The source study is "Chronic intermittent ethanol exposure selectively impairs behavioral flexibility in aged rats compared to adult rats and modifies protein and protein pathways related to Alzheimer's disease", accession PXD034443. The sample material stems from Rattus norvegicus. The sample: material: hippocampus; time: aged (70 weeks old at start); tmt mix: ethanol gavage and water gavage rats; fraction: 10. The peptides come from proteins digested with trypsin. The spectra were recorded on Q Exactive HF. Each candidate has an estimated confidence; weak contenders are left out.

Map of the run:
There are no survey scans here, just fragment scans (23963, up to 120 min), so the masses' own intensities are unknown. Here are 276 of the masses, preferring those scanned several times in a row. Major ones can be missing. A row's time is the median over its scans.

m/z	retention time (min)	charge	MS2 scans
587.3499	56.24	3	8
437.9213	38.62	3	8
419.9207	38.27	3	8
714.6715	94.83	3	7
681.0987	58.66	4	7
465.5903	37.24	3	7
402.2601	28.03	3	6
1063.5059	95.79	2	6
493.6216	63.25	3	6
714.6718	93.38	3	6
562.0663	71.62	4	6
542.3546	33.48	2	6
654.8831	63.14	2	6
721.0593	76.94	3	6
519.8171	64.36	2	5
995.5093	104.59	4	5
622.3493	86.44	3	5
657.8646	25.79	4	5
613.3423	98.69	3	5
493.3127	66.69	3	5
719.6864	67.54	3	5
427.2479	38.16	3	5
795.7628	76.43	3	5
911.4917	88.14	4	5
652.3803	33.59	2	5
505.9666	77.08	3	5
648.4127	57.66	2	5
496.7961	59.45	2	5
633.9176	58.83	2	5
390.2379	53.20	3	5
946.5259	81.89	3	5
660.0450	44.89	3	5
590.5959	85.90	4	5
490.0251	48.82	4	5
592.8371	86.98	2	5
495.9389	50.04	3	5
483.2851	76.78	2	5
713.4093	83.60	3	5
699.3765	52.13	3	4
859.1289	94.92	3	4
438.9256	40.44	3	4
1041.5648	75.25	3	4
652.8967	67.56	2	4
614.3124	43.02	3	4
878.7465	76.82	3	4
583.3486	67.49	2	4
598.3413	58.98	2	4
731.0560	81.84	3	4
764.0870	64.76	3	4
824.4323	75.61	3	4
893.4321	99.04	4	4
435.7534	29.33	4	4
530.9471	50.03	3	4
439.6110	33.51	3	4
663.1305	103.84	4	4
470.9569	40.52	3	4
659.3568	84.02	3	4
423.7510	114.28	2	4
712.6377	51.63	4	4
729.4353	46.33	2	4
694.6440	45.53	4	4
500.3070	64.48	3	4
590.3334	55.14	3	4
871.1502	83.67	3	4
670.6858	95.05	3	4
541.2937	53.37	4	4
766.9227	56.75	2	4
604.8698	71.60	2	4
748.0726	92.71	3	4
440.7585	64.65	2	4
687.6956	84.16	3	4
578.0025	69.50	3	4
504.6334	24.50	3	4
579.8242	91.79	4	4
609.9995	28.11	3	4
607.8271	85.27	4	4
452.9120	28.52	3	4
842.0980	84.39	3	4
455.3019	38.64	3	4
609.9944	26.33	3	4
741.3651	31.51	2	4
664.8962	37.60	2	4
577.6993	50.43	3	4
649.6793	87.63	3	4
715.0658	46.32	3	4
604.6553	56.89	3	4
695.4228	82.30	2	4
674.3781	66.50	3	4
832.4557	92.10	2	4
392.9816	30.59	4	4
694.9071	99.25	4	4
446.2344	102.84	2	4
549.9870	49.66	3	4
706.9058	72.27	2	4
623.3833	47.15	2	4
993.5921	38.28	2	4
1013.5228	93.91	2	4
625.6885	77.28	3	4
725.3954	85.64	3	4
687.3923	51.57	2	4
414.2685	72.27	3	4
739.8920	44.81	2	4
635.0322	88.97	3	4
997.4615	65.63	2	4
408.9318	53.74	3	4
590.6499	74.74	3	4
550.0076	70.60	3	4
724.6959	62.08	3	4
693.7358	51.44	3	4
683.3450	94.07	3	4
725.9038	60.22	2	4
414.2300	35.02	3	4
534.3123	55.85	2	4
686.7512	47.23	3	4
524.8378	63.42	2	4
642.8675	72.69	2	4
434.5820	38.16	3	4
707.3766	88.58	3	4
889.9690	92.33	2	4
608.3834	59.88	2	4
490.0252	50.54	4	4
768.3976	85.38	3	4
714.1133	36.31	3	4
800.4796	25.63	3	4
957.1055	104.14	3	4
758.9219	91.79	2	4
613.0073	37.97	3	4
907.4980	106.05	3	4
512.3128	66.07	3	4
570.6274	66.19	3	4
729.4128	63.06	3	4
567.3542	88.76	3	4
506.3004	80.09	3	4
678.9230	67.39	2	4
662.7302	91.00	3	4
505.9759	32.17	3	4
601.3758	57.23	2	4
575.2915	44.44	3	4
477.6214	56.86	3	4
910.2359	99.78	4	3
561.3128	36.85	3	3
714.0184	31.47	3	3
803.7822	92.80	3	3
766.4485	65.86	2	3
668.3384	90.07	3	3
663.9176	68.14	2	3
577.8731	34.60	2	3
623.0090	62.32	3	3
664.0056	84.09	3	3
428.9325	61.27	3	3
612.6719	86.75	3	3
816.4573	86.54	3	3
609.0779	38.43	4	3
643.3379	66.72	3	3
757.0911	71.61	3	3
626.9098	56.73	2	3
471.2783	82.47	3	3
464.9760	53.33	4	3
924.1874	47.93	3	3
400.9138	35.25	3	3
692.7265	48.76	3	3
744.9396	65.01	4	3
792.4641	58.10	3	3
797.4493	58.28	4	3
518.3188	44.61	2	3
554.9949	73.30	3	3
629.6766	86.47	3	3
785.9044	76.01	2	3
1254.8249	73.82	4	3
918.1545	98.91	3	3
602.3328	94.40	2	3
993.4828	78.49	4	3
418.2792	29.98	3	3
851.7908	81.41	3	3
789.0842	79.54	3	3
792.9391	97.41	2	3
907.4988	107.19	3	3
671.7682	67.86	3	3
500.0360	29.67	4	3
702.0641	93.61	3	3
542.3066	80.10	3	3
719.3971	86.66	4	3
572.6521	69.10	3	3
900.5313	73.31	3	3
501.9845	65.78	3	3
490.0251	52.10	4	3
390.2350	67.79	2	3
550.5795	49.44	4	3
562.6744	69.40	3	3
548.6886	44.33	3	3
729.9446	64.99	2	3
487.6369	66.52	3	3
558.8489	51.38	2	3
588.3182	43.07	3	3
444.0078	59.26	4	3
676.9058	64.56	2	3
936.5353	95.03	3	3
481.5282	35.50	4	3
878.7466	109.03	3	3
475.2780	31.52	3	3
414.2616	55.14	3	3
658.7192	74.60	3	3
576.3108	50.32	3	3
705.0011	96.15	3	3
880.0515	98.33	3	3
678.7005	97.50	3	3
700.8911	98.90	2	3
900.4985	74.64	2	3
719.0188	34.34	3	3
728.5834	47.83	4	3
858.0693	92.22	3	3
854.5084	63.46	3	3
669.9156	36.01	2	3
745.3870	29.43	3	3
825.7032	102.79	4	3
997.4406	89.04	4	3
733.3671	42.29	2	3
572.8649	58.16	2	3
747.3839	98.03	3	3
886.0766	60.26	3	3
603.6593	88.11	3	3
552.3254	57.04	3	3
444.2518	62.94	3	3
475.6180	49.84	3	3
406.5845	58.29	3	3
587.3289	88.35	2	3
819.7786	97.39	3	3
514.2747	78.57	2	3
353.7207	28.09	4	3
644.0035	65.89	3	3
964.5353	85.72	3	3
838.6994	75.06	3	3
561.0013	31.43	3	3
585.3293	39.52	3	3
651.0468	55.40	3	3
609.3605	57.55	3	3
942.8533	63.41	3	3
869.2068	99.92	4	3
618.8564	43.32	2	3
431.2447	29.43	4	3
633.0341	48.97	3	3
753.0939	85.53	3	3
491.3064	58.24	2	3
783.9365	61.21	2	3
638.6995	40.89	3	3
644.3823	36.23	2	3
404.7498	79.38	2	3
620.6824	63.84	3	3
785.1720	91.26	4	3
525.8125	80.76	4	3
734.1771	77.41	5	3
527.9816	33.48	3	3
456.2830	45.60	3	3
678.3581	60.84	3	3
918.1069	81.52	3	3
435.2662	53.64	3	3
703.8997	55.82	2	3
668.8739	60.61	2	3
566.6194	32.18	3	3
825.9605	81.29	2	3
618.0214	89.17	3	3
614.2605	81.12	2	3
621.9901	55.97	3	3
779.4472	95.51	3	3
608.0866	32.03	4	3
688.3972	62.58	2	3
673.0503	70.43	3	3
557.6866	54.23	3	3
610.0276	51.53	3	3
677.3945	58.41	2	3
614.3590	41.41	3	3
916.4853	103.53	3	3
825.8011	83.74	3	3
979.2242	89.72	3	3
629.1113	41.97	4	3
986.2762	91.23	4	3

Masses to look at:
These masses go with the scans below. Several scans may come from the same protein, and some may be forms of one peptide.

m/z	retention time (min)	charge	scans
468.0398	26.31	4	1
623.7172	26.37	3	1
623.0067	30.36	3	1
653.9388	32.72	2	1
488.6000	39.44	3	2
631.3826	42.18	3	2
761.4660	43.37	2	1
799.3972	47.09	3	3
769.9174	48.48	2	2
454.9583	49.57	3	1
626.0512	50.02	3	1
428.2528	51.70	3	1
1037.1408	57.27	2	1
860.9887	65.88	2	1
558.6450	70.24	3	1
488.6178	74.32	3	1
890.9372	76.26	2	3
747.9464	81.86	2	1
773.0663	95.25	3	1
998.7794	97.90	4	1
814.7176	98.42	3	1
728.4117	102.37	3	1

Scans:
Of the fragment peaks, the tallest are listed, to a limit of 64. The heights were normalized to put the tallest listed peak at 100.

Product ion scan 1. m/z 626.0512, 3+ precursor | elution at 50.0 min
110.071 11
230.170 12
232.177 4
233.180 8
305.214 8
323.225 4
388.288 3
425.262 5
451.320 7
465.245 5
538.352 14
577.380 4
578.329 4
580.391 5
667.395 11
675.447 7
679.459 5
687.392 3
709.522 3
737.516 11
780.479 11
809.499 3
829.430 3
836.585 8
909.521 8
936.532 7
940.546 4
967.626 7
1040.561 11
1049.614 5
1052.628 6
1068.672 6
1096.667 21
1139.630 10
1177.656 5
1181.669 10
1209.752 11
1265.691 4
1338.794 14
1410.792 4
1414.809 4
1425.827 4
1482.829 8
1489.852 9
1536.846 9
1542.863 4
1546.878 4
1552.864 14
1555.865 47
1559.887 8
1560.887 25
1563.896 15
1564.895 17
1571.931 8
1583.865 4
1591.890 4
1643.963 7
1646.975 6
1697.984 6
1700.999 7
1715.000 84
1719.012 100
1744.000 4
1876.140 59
Annotated peaks: 1876.140 is precursor; 1096.667 is b4; 1338.794 is b6; 538.352 is y2; 737.516 is b1; 1209.752 is b5; 780.479 is y4; 1040.561 is y6; 667.395 is y3; 1139.630 is y7; 836.585 is b2; 909.521 is y5; 305.214 is tag ion; 451.320 is y1; 967.626 is b3; 1068.672 is a4; 1425.827 is b7; 709.522 is a1
Suggested sequence: [TMTpro]-K[TMTpro]VMELESK[TMTpro], 0.99

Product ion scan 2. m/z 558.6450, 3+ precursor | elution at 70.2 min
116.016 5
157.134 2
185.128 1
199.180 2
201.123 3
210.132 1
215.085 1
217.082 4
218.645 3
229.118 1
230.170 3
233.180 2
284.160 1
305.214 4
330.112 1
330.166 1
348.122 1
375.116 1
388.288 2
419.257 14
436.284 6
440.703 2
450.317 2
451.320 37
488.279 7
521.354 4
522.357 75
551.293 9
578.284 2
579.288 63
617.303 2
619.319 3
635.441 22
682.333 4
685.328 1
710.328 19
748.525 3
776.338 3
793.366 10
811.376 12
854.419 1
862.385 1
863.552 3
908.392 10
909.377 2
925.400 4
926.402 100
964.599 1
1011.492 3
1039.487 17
Annotated peaks: 926.402 is b5; 522.357 is y2; 579.288 is b2; 451.320 is y1; 635.441 is y3; 710.328 is b3; 1039.487 is b6; 419.257 is b1; 811.376 is b4; 793.366 is b4-H2O; 908.392 is b5-H2O; 551.293 is a2; 305.214 is tag ion; 217.082 is internal-TD; 682.333 is a3; 748.525 is y4; 1011.492 is a6; 201.123 is internal-DL-CO; 863.552 is y5; 157.134 is internal-LA-CO; 909.377 is b5-NH3; 185.128 is internal-LA; 330.112 is internal-MTD-H2O; 348.122 is internal-MTD; 964.599 is y6; 330.166 is internal-TDL; 229.118 is internal-DL
Suggested sequence: [TMTpro]-NC[Carbamidomethyl]MTDLLAK[TMTpro], 0.99

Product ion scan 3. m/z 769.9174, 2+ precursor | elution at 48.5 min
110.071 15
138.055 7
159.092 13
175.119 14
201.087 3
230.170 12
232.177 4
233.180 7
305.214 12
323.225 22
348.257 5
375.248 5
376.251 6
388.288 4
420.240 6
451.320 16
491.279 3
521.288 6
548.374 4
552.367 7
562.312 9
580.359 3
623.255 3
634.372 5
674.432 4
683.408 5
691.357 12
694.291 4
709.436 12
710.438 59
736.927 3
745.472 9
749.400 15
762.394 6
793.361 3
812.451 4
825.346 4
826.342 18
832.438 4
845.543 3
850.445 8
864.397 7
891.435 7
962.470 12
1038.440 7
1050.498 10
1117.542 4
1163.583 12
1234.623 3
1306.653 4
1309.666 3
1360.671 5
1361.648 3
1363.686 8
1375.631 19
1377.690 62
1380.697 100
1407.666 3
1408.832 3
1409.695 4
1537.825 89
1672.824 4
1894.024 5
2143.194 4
Annotated peaks: 175.119 is y1; 1163.583 is y12; 305.214 is tag ion; 1050.498 is y11; 864.397 is y9; 376.251 is b1; 348.257 is a1; 694.291 is y7; 548.374 is a3; 623.255 is y6; 793.361 is y8; 845.543 is b6
Suggested sequence: [TMTpro]-ALSVAVAGSGSC[Carbamidomethyl]R, 0.90

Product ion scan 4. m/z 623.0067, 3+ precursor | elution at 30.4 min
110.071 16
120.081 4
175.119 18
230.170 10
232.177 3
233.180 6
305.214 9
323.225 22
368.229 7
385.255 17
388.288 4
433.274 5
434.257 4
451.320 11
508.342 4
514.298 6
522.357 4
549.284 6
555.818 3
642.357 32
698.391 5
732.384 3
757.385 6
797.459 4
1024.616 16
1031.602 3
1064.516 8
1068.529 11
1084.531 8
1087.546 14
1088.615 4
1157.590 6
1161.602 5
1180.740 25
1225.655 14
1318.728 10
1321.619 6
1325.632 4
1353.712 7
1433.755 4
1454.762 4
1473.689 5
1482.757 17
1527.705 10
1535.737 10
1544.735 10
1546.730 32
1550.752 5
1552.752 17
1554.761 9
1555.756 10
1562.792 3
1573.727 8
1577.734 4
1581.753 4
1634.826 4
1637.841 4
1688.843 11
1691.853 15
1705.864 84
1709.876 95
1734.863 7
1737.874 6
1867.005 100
Annotated peaks: 1867.005 is precursor; 642.357 is y5; 175.119 is y1; 385.255 is y3; 1482.757 is b7; 1225.655 is b5; 1318.728 is y8; 305.214 is tag ion; 1353.712 is b6; 368.229 is y3-NH3; 514.298 is y4; 757.385 is y6; 549.284 is b2; 1433.755 is y9; 1454.762 is a7; 434.257 is b1; 1562.792 is b8-NH3; 555.818 is b4 2+
Suggested sequence: [TMTpro]-EDK[TMTpro]EDQEPIR, 0.99

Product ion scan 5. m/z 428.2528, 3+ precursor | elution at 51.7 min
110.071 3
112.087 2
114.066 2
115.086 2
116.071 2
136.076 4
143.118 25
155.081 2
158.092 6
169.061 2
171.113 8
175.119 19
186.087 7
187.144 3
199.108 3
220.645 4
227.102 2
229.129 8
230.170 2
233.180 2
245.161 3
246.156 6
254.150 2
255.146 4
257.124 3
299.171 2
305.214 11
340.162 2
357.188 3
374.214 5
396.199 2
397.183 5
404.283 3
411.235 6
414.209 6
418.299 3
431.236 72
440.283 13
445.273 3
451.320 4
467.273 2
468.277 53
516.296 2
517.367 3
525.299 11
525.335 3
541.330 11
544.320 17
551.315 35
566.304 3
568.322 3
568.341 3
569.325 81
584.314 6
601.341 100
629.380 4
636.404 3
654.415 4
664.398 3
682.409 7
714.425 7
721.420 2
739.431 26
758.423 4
Annotated peaks: 601.341 is y6; 569.325 is b2; 431.236 is y4; 468.277 is b1; 551.315 is b2-H2O; 739.431 is b4; 143.118 is internal-IG-CO; 175.119 is y1; 544.320 is y5; 440.283 is a1; 305.214 is tag ion; 541.330 is a2; 171.113 is internal-IG; 229.129 is y2-NH3; 682.409 is b3; 186.087 is internal-GQ; 714.425 is y7; 158.092 is y1-NH3; 414.209 is y4-NH3; 584.314 is y6-NH3; 246.156 is y2; 374.214 is y3; 654.415 is a3; 136.076 is Y immonium; 257.124 is internal-GQA; 664.398 is b3-H2O; 357.188 is y3-NH3; 112.087 is R-NH3 immonium; 299.171 is internal-LGQ; 721.420 is b4-H2O
Suggested sequence: [TMTpro]-YTIGLGQAR, 0.99

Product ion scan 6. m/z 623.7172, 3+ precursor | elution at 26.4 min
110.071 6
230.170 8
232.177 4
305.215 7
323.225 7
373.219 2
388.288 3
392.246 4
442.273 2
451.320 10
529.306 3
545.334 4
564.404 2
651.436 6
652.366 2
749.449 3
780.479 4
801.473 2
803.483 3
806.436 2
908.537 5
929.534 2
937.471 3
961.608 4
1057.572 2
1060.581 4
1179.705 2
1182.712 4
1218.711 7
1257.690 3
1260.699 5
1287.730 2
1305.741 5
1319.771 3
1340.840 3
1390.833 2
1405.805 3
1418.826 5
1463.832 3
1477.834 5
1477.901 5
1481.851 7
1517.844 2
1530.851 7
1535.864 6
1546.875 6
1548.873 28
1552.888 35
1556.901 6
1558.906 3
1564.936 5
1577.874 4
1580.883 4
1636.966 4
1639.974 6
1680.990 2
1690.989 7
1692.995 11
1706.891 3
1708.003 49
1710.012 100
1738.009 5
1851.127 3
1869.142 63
Annotated peaks: 1869.142 is precursor; 451.320 is y1; 1218.711 is b5; 305.215 is tag ion; 110.071 is H immonium; 651.436 is y3; 908.537 is y5; 1477.901 is y7; 1418.826 is b7; 1305.741 is b6; 780.479 is y4; 961.608 is b3; 545.334 is b4 2+; 392.246 is b1; 1340.840 is y6; 529.306 is b2; 1390.833 is a7; 564.404 is y2; 1287.730 is b6-H2O
Suggested sequence: [TMTpro]-SHK[TMTpro]QESIK[TMTpro], 0.90

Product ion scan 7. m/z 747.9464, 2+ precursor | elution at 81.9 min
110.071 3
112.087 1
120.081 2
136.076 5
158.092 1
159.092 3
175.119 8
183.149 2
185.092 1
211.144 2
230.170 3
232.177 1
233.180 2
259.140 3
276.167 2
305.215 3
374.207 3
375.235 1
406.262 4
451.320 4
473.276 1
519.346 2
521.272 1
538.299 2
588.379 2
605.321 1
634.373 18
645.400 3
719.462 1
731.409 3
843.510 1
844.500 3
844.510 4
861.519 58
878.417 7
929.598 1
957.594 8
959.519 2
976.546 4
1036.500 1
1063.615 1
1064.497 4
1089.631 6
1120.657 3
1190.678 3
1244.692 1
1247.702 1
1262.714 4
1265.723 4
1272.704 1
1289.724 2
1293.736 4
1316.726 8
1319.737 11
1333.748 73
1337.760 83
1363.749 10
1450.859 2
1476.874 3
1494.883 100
Annotated peaks: 1494.883 is precursor; 861.519 is y7; 634.373 is b3; 957.594 is b6; 175.119 is y1; 1089.631 is y9; 136.076 is Y immonium; 406.262 is b1; 976.546 is y8; 844.510 is b5; 374.207 is internal-PIY; 259.140 is y2-NH3; 305.215 is tag ion; 844.500 is y7-NH3; 731.409 is y6-NH3; 1120.657 is b7; 276.167 is y2; 538.299 is y4; 959.519 is y8-NH3; 519.346 is b2; 473.276 is internal-PIYV; 521.272 is y4-NH3; 375.235 is y3; 843.510 is y7-H2O; 158.092 is y1-NH3; 929.598 is a6; 112.087 is R-NH3 immonium
Suggested sequence: [TMTpro]-TLDLPIYVTR, 0.99

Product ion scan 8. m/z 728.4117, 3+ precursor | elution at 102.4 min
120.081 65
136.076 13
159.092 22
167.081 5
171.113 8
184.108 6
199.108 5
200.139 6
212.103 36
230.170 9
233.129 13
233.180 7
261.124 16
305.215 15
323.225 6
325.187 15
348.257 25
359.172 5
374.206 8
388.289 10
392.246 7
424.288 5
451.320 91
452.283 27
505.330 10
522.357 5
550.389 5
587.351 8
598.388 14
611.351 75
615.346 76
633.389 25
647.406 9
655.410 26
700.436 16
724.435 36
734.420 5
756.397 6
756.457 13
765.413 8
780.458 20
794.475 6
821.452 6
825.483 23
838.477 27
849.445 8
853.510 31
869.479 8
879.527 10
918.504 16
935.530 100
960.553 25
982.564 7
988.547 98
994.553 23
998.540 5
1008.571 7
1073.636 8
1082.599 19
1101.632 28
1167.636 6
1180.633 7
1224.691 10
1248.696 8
Annotated peaks: 935.530 is y5; 988.547 is b5; 451.320 is y1; 615.346 is b2; 611.351 is y2; 120.081 is F immonium; 724.435 is y3; 212.103 is internal-PN; 1101.632 is b6; 838.477 is y4; 452.283 is b1; 960.553 is a5; 825.483 is b4; 1082.599 is y6; 261.124 is internal-PY; 918.504 is y5-NH3; 700.436 is a3; 305.215 is tag ion; 325.187 is internal-PNL; 136.076 is Y immonium; 233.129 is internal-PY-CO; 1248.696 is b7; 374.206 is internal-YLP; 1073.636 is a6; 587.351 is a2; 821.452 is y4-NH3; 184.108 is internal-PN-CO; 424.288 is a1; 359.172 is internal-FPN
Suggested sequence: [TMTpro]-FYLPYIFPNLC[Carbamidomethyl]K[TMTpro], 0.99

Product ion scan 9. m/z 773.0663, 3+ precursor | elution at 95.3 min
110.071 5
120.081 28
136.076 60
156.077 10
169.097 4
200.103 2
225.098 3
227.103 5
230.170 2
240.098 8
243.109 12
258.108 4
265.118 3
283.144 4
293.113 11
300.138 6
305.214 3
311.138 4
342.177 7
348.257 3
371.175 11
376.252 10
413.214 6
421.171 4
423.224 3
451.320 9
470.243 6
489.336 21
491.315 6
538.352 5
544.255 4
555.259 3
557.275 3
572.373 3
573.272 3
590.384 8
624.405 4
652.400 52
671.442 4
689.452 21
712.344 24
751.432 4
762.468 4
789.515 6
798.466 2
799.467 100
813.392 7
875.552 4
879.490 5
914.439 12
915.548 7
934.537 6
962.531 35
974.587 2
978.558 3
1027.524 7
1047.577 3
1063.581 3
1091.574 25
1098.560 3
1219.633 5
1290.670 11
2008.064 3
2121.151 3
Annotated peaks: 799.467 is b4; 136.076 is Y immonium; 652.400 is b3; 962.531 is b5; 120.081 is F immonium; 1091.574 is b6; 712.344 is y7; 489.336 is b2; 914.439 is y9; 243.109 is y2; 293.113 is internal-YE; 1290.670 is b8; 371.175 is internal-PAMA; 376.252 is b1; 156.077 is y1; 240.098 is internal-EQ-H2O; 342.177 is y3; 1027.524 is y10; 813.392 is y8; 934.537 is a5; 300.138 is internal-PAM; 413.214 is y4; 470.243 is internal-PAMAV; 1219.633 is b7; 110.071 is H immonium; 169.097 is internal-PA; 283.144 is internal-YF-CO; 624.405 is a3; 421.171 is internal-YEQ; 258.108 is internal-EQ; 311.138 is internal-YF; 544.255 is y5; 1098.560 is y11; 225.098 is y2-H2O; 557.275 is internal-PAMAVS; 305.214 is tag ion; 265.118 is internal-YE-CO; 348.257 is a1; 1063.581 is a6; 200.103 is internal-QA
Suggested sequence: [TMTpro]-ALYFYEQAITTPAMAVSH, 0.99

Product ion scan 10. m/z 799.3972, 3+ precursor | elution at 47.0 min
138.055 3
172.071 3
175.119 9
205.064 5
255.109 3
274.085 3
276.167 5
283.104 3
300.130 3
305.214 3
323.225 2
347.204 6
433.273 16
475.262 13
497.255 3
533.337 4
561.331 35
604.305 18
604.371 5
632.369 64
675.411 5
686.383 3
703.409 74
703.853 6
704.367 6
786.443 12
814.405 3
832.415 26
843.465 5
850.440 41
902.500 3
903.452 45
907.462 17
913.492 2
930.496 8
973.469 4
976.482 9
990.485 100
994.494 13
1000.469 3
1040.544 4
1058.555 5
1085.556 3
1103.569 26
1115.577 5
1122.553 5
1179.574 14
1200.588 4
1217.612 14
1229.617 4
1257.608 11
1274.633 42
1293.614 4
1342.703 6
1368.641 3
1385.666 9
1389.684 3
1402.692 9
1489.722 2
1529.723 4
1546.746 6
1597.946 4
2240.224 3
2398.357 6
Annotated peaks: 990.485 is y9; 703.409 is b4; 632.369 is b3; 903.452 is y8; 1274.633 is y12; 850.440 is b5; 561.331 is b2; 832.415 is y7; 1103.569 is y10; 604.305 is y5; 907.462 is b6; 433.273 is b1; 1217.612 is y11; 1179.574 is b9; 994.494 is b7; 475.262 is y4; 786.443 is b5-CH4SO; 1257.608 is y12-NH3; 1402.692 is y13; 1385.666 is y13-NH3; 175.119 is y1; 976.482 is b7-H2O; 930.496 is b7-CH4SO; 1546.746 is y15; 1342.703 is b11-CH4SO; 347.204 is y3; 675.411 is a4; 604.371 is a3; 205.064 is internal-M[Oxidation]G; 1122.553 is b8; 843.465 is b6-CH4SO; 276.167 is y2; 1115.577 is b9-CH4SO; 1058.555 is b8-CH4SO; 533.337 is a2; 1200.588 is y11-NH3; 1229.617 is b10-CH4SO; 1529.723 is y15-NH3; 1293.614 is b10; 814.405 is y7-H2O; 300.130 is internal-QGN; 686.383 is b4-NH3; 1389.684 is b11-NH3; 1085.556 is y10-H2O; 172.071 is internal-GN; 305.214 is tag ion; 1489.722 is y14
Suggested sequence: [TMTpro]-QQAAM[Oxidation]GSQGNLSAEVEQATR, 0.99

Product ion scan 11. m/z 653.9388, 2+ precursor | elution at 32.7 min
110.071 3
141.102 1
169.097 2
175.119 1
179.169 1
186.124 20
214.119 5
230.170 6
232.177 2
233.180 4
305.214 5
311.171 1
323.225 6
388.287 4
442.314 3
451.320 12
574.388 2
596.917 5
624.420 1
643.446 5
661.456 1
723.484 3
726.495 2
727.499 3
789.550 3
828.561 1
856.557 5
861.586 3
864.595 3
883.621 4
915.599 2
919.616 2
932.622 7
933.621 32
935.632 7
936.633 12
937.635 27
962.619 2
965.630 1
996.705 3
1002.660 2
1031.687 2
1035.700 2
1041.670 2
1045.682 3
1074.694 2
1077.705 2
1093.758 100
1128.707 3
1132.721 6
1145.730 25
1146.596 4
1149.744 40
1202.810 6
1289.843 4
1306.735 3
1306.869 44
Annotated peaks: 1093.758 is y4; 1306.869 is precursor; 186.124 is a3; 451.320 is y1; 643.446 is internal-PLK[TMTpro]; 214.119 is b3; 856.557 is b6; 305.214 is tag ion; 883.621 is y2; 996.705 is y3; 574.388 is y5-NH3 2+; 311.171 is b4; 828.561 is a6
Suggested sequence: AAAPLK[TMTpro]K[TMTpro], 0.85

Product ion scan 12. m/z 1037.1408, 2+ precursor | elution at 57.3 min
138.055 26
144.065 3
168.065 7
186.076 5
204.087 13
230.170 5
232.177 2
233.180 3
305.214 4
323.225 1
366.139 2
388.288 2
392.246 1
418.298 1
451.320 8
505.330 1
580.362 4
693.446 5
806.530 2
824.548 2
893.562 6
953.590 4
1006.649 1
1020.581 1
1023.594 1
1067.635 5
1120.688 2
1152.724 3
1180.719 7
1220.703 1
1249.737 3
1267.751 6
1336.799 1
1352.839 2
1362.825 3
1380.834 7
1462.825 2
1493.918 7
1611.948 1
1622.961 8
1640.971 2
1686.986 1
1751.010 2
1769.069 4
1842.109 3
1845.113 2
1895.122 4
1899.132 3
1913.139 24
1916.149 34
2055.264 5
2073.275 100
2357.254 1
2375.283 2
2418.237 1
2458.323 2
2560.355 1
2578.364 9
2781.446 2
Annotated peaks: 2073.275 is precursor; 1622.961 is b9; 451.320 is y1; 1493.918 is b8; 1180.719 is b5; 1380.834 is b7; 893.562 is y5; 1267.751 is b6; 1067.635 is b4; 693.446 is y3; 580.362 is y2; 305.214 is tag ion; 953.590 is b3; 1249.737 is y8; 1152.724 is a5; 1362.825 is b7-H2O; 806.530 is y4; 1120.688 is y7; 824.548 is b2; 1352.839 is a7; 1006.649 is y6; 392.246 is b1
Suggested sequence: [TMTpro]-SK[TMTpro]ENISLLEK[TMTpro], 0.99

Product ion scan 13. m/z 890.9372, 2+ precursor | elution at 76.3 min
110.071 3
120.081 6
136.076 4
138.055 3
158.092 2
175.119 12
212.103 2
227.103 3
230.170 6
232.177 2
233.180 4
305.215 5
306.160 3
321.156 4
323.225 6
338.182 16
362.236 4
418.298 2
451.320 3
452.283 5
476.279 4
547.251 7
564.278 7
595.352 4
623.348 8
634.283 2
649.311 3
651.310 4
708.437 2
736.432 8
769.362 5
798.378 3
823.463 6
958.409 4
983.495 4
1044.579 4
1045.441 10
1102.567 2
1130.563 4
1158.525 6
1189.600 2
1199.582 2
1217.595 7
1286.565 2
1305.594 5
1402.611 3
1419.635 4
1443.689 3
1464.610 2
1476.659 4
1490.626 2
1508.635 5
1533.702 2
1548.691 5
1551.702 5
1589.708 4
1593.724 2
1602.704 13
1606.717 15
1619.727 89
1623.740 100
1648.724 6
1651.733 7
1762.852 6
Annotated peaks: 338.182 is y2; 175.119 is y1; 1045.441 is y8; 623.348 is b3; 736.432 is b4; 547.251 is y4-NH3; 564.278 is y4; 1217.595 is b8; 1158.525 is y9; 120.081 is F immonium; 823.463 is b5; 1305.594 is y10; 305.215 is tag ion; 983.495 is b6; 476.279 is b2; 136.076 is Y immonium; 595.352 is a3; 1130.563 is b7; 651.310 is y5; 958.409 is y7; 1419.635 is y11; 321.156 is y2-NH3; 362.236 is b1; 1443.689 is b10; 798.378 is y6; 1402.611 is y11-NH3; 158.092 is y1-NH3; 1199.582 is b8-H2O; 708.437 is a4; 1102.567 is a7; 634.283 is y5-NH3; 1189.600 is a8
Suggested sequence: [TMTpro]-GNFLSC[Carbamidomethyl]FSPEYR, 0.99

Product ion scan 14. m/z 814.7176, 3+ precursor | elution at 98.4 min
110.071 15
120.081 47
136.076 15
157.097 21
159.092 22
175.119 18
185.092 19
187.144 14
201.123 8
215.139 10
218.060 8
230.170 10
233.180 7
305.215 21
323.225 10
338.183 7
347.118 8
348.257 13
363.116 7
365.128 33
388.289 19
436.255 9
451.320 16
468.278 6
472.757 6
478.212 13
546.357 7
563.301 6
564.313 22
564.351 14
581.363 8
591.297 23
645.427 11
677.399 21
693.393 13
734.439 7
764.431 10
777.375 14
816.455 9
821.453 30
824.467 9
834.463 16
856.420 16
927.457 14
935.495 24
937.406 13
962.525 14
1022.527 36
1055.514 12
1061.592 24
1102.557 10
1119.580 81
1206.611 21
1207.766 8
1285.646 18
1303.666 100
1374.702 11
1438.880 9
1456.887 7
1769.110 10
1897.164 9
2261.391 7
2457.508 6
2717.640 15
Annotated peaks: 1303.666 is y12; 1119.580 is y10; 120.081 is F immonium; 1022.527 is y9; 365.128 is b3; 821.453 is y7; 935.495 is y8; 591.297 is b5; 159.092 is W immonium; 157.097 is internal-PS-CO; 1206.611 is y11; 185.092 is internal-PS; 1285.646 is y12-H2O; 175.119 is y1; 136.076 is Y immonium; 777.375 is b6; 564.351 is y4; 693.393 is y5; 478.212 is b4; 937.406 is b7; 1374.702 is y13; 1102.557 is y10-NH3; 764.431 is y6; 218.060 is b2; 347.118 is b3-H2O; 363.116 is internal-C[Carbamidomethyl]MA; 338.183 is y2; 563.301 is a5
Suggested sequence: C[Carbamidomethyl]GFLLWC[Carbamidomethyl]MAPSPSNGAELLYR, 0.99

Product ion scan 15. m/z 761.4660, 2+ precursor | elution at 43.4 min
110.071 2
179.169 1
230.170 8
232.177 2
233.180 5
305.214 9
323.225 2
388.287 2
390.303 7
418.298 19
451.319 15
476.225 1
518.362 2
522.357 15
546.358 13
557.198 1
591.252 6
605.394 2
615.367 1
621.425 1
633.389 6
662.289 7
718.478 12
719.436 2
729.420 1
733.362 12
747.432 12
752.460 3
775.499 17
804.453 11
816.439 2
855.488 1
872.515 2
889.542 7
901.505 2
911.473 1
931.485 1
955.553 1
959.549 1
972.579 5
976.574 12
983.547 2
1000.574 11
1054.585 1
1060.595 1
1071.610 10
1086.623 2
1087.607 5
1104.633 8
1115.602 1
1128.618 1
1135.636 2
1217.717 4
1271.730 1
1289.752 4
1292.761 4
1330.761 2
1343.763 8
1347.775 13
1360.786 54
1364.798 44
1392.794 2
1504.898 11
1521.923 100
Annotated peaks: 1521.923 is precursor; 418.298 is b1; 775.499 is y5; 522.357 is y2; 451.319 is y1; 546.358 is b2; 718.478 is y4; 976.574 is y7; 747.432 is b4; 1000.574 is b7; 804.453 is b5; 1071.610 is b8; 305.214 is tag ion; 1104.633 is y8; 390.303 is a1; 889.542 is y6; 633.389 is b3; 972.579 is a7; 1087.607 is y8-NH3; 752.460 is precursor-H2O 2+; 719.436 is a4; 518.362 is a2; 983.547 is b7-NH3; 901.505 is b6; 872.515 is y6-NH3; 1086.623 is y8-H2O; 605.394 is a3; 1054.585 is b8-NH3; 729.420 is b4-H2O; 621.425 is y3; 959.549 is y7-NH3
Suggested sequence: [TMTpro]-LQSNGPVAK[TMTpro], 0.99

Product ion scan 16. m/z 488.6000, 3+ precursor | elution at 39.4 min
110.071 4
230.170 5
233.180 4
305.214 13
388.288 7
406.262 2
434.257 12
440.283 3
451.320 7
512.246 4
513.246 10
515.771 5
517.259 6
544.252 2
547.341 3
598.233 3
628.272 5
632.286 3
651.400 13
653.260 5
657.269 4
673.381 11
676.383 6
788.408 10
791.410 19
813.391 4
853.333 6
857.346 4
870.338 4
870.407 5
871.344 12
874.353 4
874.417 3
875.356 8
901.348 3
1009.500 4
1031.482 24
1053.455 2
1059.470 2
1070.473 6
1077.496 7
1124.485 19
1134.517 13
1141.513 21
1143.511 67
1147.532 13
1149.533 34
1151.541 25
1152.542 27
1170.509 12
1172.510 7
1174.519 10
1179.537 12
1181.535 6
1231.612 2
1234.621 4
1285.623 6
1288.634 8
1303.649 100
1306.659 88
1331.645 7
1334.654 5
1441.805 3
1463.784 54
Annotated peaks: 1463.784 is precursor; 651.400 is y3; 305.214 is tag ion; 434.257 is b1; 788.408 is y4; 451.320 is y1; 676.383 is b3; 515.771 is y6 2+; 813.391 is b4; 547.341 is b2; 406.262 is a1
Suggested sequence: [TMTpro]-EIEDAEK[TMTpro], carrying a sodium ion in place of a proton (+21.982 Da) at an undetermined site, 0.35 or [TMTpro]-ELEDAEK[TMTpro] with a sodium ion in place of a proton (+21.982 Da); the site is not settled, 0.05

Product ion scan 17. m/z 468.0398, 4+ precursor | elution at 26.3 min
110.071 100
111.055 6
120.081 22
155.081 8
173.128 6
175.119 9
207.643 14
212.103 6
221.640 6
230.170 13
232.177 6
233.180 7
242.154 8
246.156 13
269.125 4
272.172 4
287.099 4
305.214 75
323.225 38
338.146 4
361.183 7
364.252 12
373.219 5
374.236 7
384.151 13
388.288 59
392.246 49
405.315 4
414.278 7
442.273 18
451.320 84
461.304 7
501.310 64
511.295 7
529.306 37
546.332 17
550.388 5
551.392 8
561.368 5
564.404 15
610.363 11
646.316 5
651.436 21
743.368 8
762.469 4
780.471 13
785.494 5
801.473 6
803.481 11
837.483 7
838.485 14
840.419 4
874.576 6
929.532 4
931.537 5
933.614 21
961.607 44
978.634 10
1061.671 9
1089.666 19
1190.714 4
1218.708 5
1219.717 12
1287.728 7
Same neutral mass as scan 6, at another charge and at about the same time. Recurring here: that scan's b1, b2, b3, b5, y1, y2, y3 and y4.
Annotated peaks: 110.071 is H immonium; 451.320 is y1; 305.214 is tag ion; 501.310 is a2; 392.246 is b1; 961.607 is b3; 529.306 is b2; 933.614 is a3; 651.436 is y3; 1089.666 is b4; 564.404 is y2; 780.471 is y4; 364.252 is a1; 1061.671 is a4; 511.295 is b2-H2O; 1287.728 is b6-H2O; 561.368 is internal-K[TMTpro]Q; 1218.708 is b5; 762.469 is y4-H2O; 1190.714 is a5
Suggested sequence: [TMTpro]-SHK[TMTpro]QESIK[TMTpro], 0.99

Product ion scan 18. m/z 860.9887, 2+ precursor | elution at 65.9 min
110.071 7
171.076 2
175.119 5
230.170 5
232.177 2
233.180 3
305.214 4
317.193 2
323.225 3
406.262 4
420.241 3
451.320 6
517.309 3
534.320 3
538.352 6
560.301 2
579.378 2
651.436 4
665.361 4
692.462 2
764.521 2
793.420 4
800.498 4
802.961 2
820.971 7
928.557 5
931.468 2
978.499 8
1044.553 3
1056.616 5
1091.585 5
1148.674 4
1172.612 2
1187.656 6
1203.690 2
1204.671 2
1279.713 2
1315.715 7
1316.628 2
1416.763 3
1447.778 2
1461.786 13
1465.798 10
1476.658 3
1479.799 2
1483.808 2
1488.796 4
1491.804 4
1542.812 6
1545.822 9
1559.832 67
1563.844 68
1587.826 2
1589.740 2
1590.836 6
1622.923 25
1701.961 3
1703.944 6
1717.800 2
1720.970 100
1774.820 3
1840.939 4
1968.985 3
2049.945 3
Annotated peaks: 1720.970 is precursor; 978.499 is b6; 1315.715 is y12; 1187.656 is y11; 175.119 is y1; 1056.616 is y10; 1091.585 is b7; 928.557 is y9; 406.262 is b1; 800.498 is y8; 305.214 is tag ion; 793.420 is b4; 665.361 is b3; 534.320 is b2; 517.309 is y5; 1204.671 is b8; 317.193 is y3
Suggested sequence: [TMTpro]-TQMQQGLISIAAR, 0.90

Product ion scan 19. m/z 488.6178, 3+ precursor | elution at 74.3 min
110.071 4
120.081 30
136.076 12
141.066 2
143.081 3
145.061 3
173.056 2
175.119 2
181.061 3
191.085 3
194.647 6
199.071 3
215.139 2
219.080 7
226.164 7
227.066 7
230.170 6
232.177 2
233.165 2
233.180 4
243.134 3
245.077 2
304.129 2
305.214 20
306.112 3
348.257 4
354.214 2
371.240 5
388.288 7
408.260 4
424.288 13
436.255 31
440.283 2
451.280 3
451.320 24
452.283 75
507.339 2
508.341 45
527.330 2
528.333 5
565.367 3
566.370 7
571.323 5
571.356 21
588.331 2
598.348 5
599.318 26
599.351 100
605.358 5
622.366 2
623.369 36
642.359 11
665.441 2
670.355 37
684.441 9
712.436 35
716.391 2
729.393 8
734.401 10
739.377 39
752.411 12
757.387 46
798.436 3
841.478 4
Annotated peaks: 599.351 is b2; 452.283 is b1; 508.341 is y2; 623.369 is y3; 712.436 is b3; 120.081 is F immonium; 451.320 is y1; 571.356 is a2; 305.214 is tag ion; 424.288 is a1; 752.411 is y4; 734.401 is y4-H2O; 684.441 is a3; 227.066 is internal-EN[Deamidated]-H2O; 226.164 is y1 2+; 605.358 is y3-H2O; 841.478 is b4; 243.134 is internal-LE; 145.061 is internal-N[Deamidated]G-CO; 215.139 is internal-LE-CO; 173.056 is internal-N[Deamidated]G; 245.077 is internal-EN[Deamidated]
Suggested sequence: [TMTpro]-FFLEN[Deamidated]GK[TMTpro], 0.99

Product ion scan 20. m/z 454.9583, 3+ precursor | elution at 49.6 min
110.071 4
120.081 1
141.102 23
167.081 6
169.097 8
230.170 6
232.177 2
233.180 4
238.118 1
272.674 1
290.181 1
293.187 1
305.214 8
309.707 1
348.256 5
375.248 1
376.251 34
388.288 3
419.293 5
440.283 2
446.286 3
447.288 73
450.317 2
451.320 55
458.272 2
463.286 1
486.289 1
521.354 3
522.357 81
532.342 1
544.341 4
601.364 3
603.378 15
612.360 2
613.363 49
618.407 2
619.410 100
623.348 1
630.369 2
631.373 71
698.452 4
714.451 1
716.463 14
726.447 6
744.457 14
Annotated peaks: 619.410 is y3; 522.357 is y2; 447.288 is b2; 631.373 is b4; 451.320 is y1; 613.363 is b4-H2O; 376.251 is b1; 141.102 is internal-AP-CO; 603.378 is a4; 744.457 is b5; 716.463 is a5; 169.097 is internal-AP; 305.214 is tag ion; 726.447 is b5-H2O; 348.256 is a1; 419.293 is a2; 544.341 is b3
Suggested sequence: [TMTpro]-AAPSLPAK[TMTpro], 0.99

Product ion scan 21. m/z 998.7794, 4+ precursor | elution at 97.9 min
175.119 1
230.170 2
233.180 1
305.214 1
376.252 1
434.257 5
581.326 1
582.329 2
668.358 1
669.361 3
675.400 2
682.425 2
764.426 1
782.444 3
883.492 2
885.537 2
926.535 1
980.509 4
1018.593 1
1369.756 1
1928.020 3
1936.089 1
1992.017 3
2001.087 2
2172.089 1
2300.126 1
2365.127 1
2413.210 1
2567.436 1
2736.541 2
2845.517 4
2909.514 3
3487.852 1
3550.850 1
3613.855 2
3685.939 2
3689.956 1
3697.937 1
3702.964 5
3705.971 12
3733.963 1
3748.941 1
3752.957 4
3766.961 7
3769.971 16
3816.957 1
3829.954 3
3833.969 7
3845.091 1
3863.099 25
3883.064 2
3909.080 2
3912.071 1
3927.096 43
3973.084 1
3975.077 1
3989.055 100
Annotated peaks: 1928.020 is y19-CH4SO; 1992.017 is y19; 2001.087 is b12; 682.425 is y6; 175.119 is y1; 2172.089 is y21-CH4SO; 305.214 is tag ion; 376.252 is b1; 1369.756 is y13; 2365.127 is y22; 1018.593 is b7-CH4SO
Suggested sequence: [TMTpro]-AFAM[Oxidation]IIDK[TMTpro]LEEDISSSM[Oxidation]TNSTAASRPPVTLR, 0.60

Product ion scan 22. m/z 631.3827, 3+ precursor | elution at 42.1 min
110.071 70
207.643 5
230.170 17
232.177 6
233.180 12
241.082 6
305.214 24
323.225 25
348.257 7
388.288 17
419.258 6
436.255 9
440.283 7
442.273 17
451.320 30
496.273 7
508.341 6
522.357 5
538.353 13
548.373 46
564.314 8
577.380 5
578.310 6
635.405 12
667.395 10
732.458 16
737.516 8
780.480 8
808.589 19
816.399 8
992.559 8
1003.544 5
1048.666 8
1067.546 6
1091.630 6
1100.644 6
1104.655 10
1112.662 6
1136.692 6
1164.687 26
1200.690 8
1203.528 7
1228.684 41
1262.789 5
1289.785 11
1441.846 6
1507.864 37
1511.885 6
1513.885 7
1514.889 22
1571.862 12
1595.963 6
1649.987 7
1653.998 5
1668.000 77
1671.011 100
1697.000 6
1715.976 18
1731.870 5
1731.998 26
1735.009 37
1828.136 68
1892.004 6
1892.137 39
Compared with scan 1, this peptide measures about 15.99 Da heavier. The peaks in common include scan 1's b1, y1, y2, y3 and y4. Moved by the same mass: scan 1's b4 to 1112.662.
Annotated peaks: 1892.137 is precursor; 451.320 is y1; 305.214 is tag ion; 808.589 is a2; 538.353 is y2; 667.395 is y3; 737.516 is b1; 1048.666 is b4-CH4SO; 780.480 is y4; 992.559 is y6-CH4SO; 1091.630 is y7-CH4SO; 1112.662 is b4
Suggested sequence: [TMTpro]-K[TMTpro]VM[Oxidation]ELESK[TMTpro], 0.90

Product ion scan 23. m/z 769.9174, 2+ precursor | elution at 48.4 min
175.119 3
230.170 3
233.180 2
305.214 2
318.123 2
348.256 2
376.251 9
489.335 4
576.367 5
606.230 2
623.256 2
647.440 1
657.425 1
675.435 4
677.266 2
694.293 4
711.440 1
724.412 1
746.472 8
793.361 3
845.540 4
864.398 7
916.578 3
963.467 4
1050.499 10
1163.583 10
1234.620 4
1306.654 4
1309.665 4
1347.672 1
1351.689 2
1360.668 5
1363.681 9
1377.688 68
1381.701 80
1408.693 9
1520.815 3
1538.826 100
Same precursor as scan 3 and at about the same time. The peaks in common include that scan's b6, y1, y6, y7, y8, y9, y11 and y12.
Annotated peaks: 1538.826 is precursor; 1050.499 is y11; 1163.583 is y12; 376.251 is b1; 746.472 is b5; 864.398 is y9; 576.367 is b3; 845.540 is b6; 489.335 is b2; 963.467 is y10; 694.293 is y7; 675.435 is b4; 793.361 is y8; 175.119 is y1; 916.578 is b7; 348.256 is a1; 305.214 is tag ion; 623.256 is y6; 318.123 is y2-NH3; 677.266 is y7-NH3; 606.230 is y6-NH3; 657.425 is b4-H2O; 647.440 is a4
Suggested sequence: [TMTpro]-ALSVAVAGSGSC[Carbamidomethyl]R, 0.99

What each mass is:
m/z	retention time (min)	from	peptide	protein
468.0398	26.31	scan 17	[TMTpro]-SHK[TMTpro]QESIK[TMTpro]	Eea1
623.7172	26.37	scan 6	[TMTpro]-SHK[TMTpro]QESIK[TMTpro]	Eea1
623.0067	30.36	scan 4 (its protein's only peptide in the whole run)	[TMTpro]-EDK[TMTpro]EDQEPIR	Myt1l (rests on one peptide)
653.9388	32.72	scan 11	AAAPLK[TMTpro]K[TMTpro]	Nolc1
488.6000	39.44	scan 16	[TMTpro]-EIEDAEK[TMTpro] with a sodium ion in place of a proton (+21.982 Da) (unlocalised) (only a guess)	a variant or close relative of Ahcyl1, if the peptide is right
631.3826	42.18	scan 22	[TMTpro]-K[TMTpro]VM[Oxidation]ELESK[TMTpro]	Pafah1b1
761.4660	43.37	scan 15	[TMTpro]-LQSNGPVAK[TMTpro]	Nolc1
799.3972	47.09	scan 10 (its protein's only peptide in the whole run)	[TMTpro]-QQAAM[Oxidation]GSQGNLSAEVEQATR	Atp6v1g2 (rests on one peptide)
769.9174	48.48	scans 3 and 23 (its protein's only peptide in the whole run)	[TMTpro]-ALSVAVAGSGSC[Carbamidomethyl]R	Dag1 (rests on one peptide)
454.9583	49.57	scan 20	[TMTpro]-AAPSLPAK[TMTpro]	Nolc1
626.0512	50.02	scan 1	[TMTpro]-K[TMTpro]VMELESK[TMTpro]	Pafah1b1
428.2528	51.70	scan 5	[TMTpro]-YTIGLGQAR	Hmgcs1
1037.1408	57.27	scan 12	[TMTpro]-SK[TMTpro]ENISLLEK[TMTpro]	Eea1
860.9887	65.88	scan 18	[TMTpro]-TQMQQGLISIAAR	Ralgapa1
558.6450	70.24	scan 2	[TMTpro]-NC[Carbamidomethyl]MTDLLAK[TMTpro]	Reep5
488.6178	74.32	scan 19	[TMTpro]-FFLEN[Deamidated]GK[TMTpro]	Sv2a
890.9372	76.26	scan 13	[TMTpro]-GNFLSC[Carbamidomethyl]FSPEYR	Sv2a
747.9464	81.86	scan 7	[TMTpro]-TLDLPIYVTR	Copa
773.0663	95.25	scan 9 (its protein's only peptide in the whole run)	[TMTpro]-ALYFYEQAITTPAMAVSH	Cops3 (rests on one peptide)
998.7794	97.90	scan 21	[TMTpro]-AFAM[Oxidation]IIDK[TMTpro]LEEDISSSM[Oxidation]TNSTAASRPPVTLR (uncertain)	Pcbp2, if the peptide is right
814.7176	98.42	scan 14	C[Carbamidomethyl]GFLLWC[Carbamidomethyl]MAPSPSNGAELLYR	Reep5
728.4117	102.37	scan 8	[TMTpro]-FYLPYIFPNLC[Carbamidomethyl]K[TMTpro]	Ralgapa1

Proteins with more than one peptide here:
- Scans 2 and 14: 2 peptides of Receptor expression-enhancing protein 5 (Reep5, B2RZ37). These scans cover residues 17-25 and 118-138 of its 189 residues.
- Scans 6, 12 and 17: 2 peptides of Early endosome antigen 1 (Eea1, A0A8I6AIN6). These scans cover residues 682-691 and 1296-1303 of its 1558 residues.
- Scans 8 and 18: 2 peptides of Ral GTPase-activating protein subunit alpha-1 (Ralgapa1, O55007). These scans cover residues 247-258 and 1494-1506 of its 2035 residues.
- Scans 11, 15 and 20: 3 peptides of Nucleolar and coiled-body phosphoprotein 1 (Nolc1, P41777). These scans cover residues 68-76, 245-251 and 462-469 of its 704 residues.
- Scans 13 and 19: 2 peptides of Synaptic vesicle glycoprotein 2A (Sv2a, Q02563). These scans cover residues 360-366 and 433-444 of its 742 residues.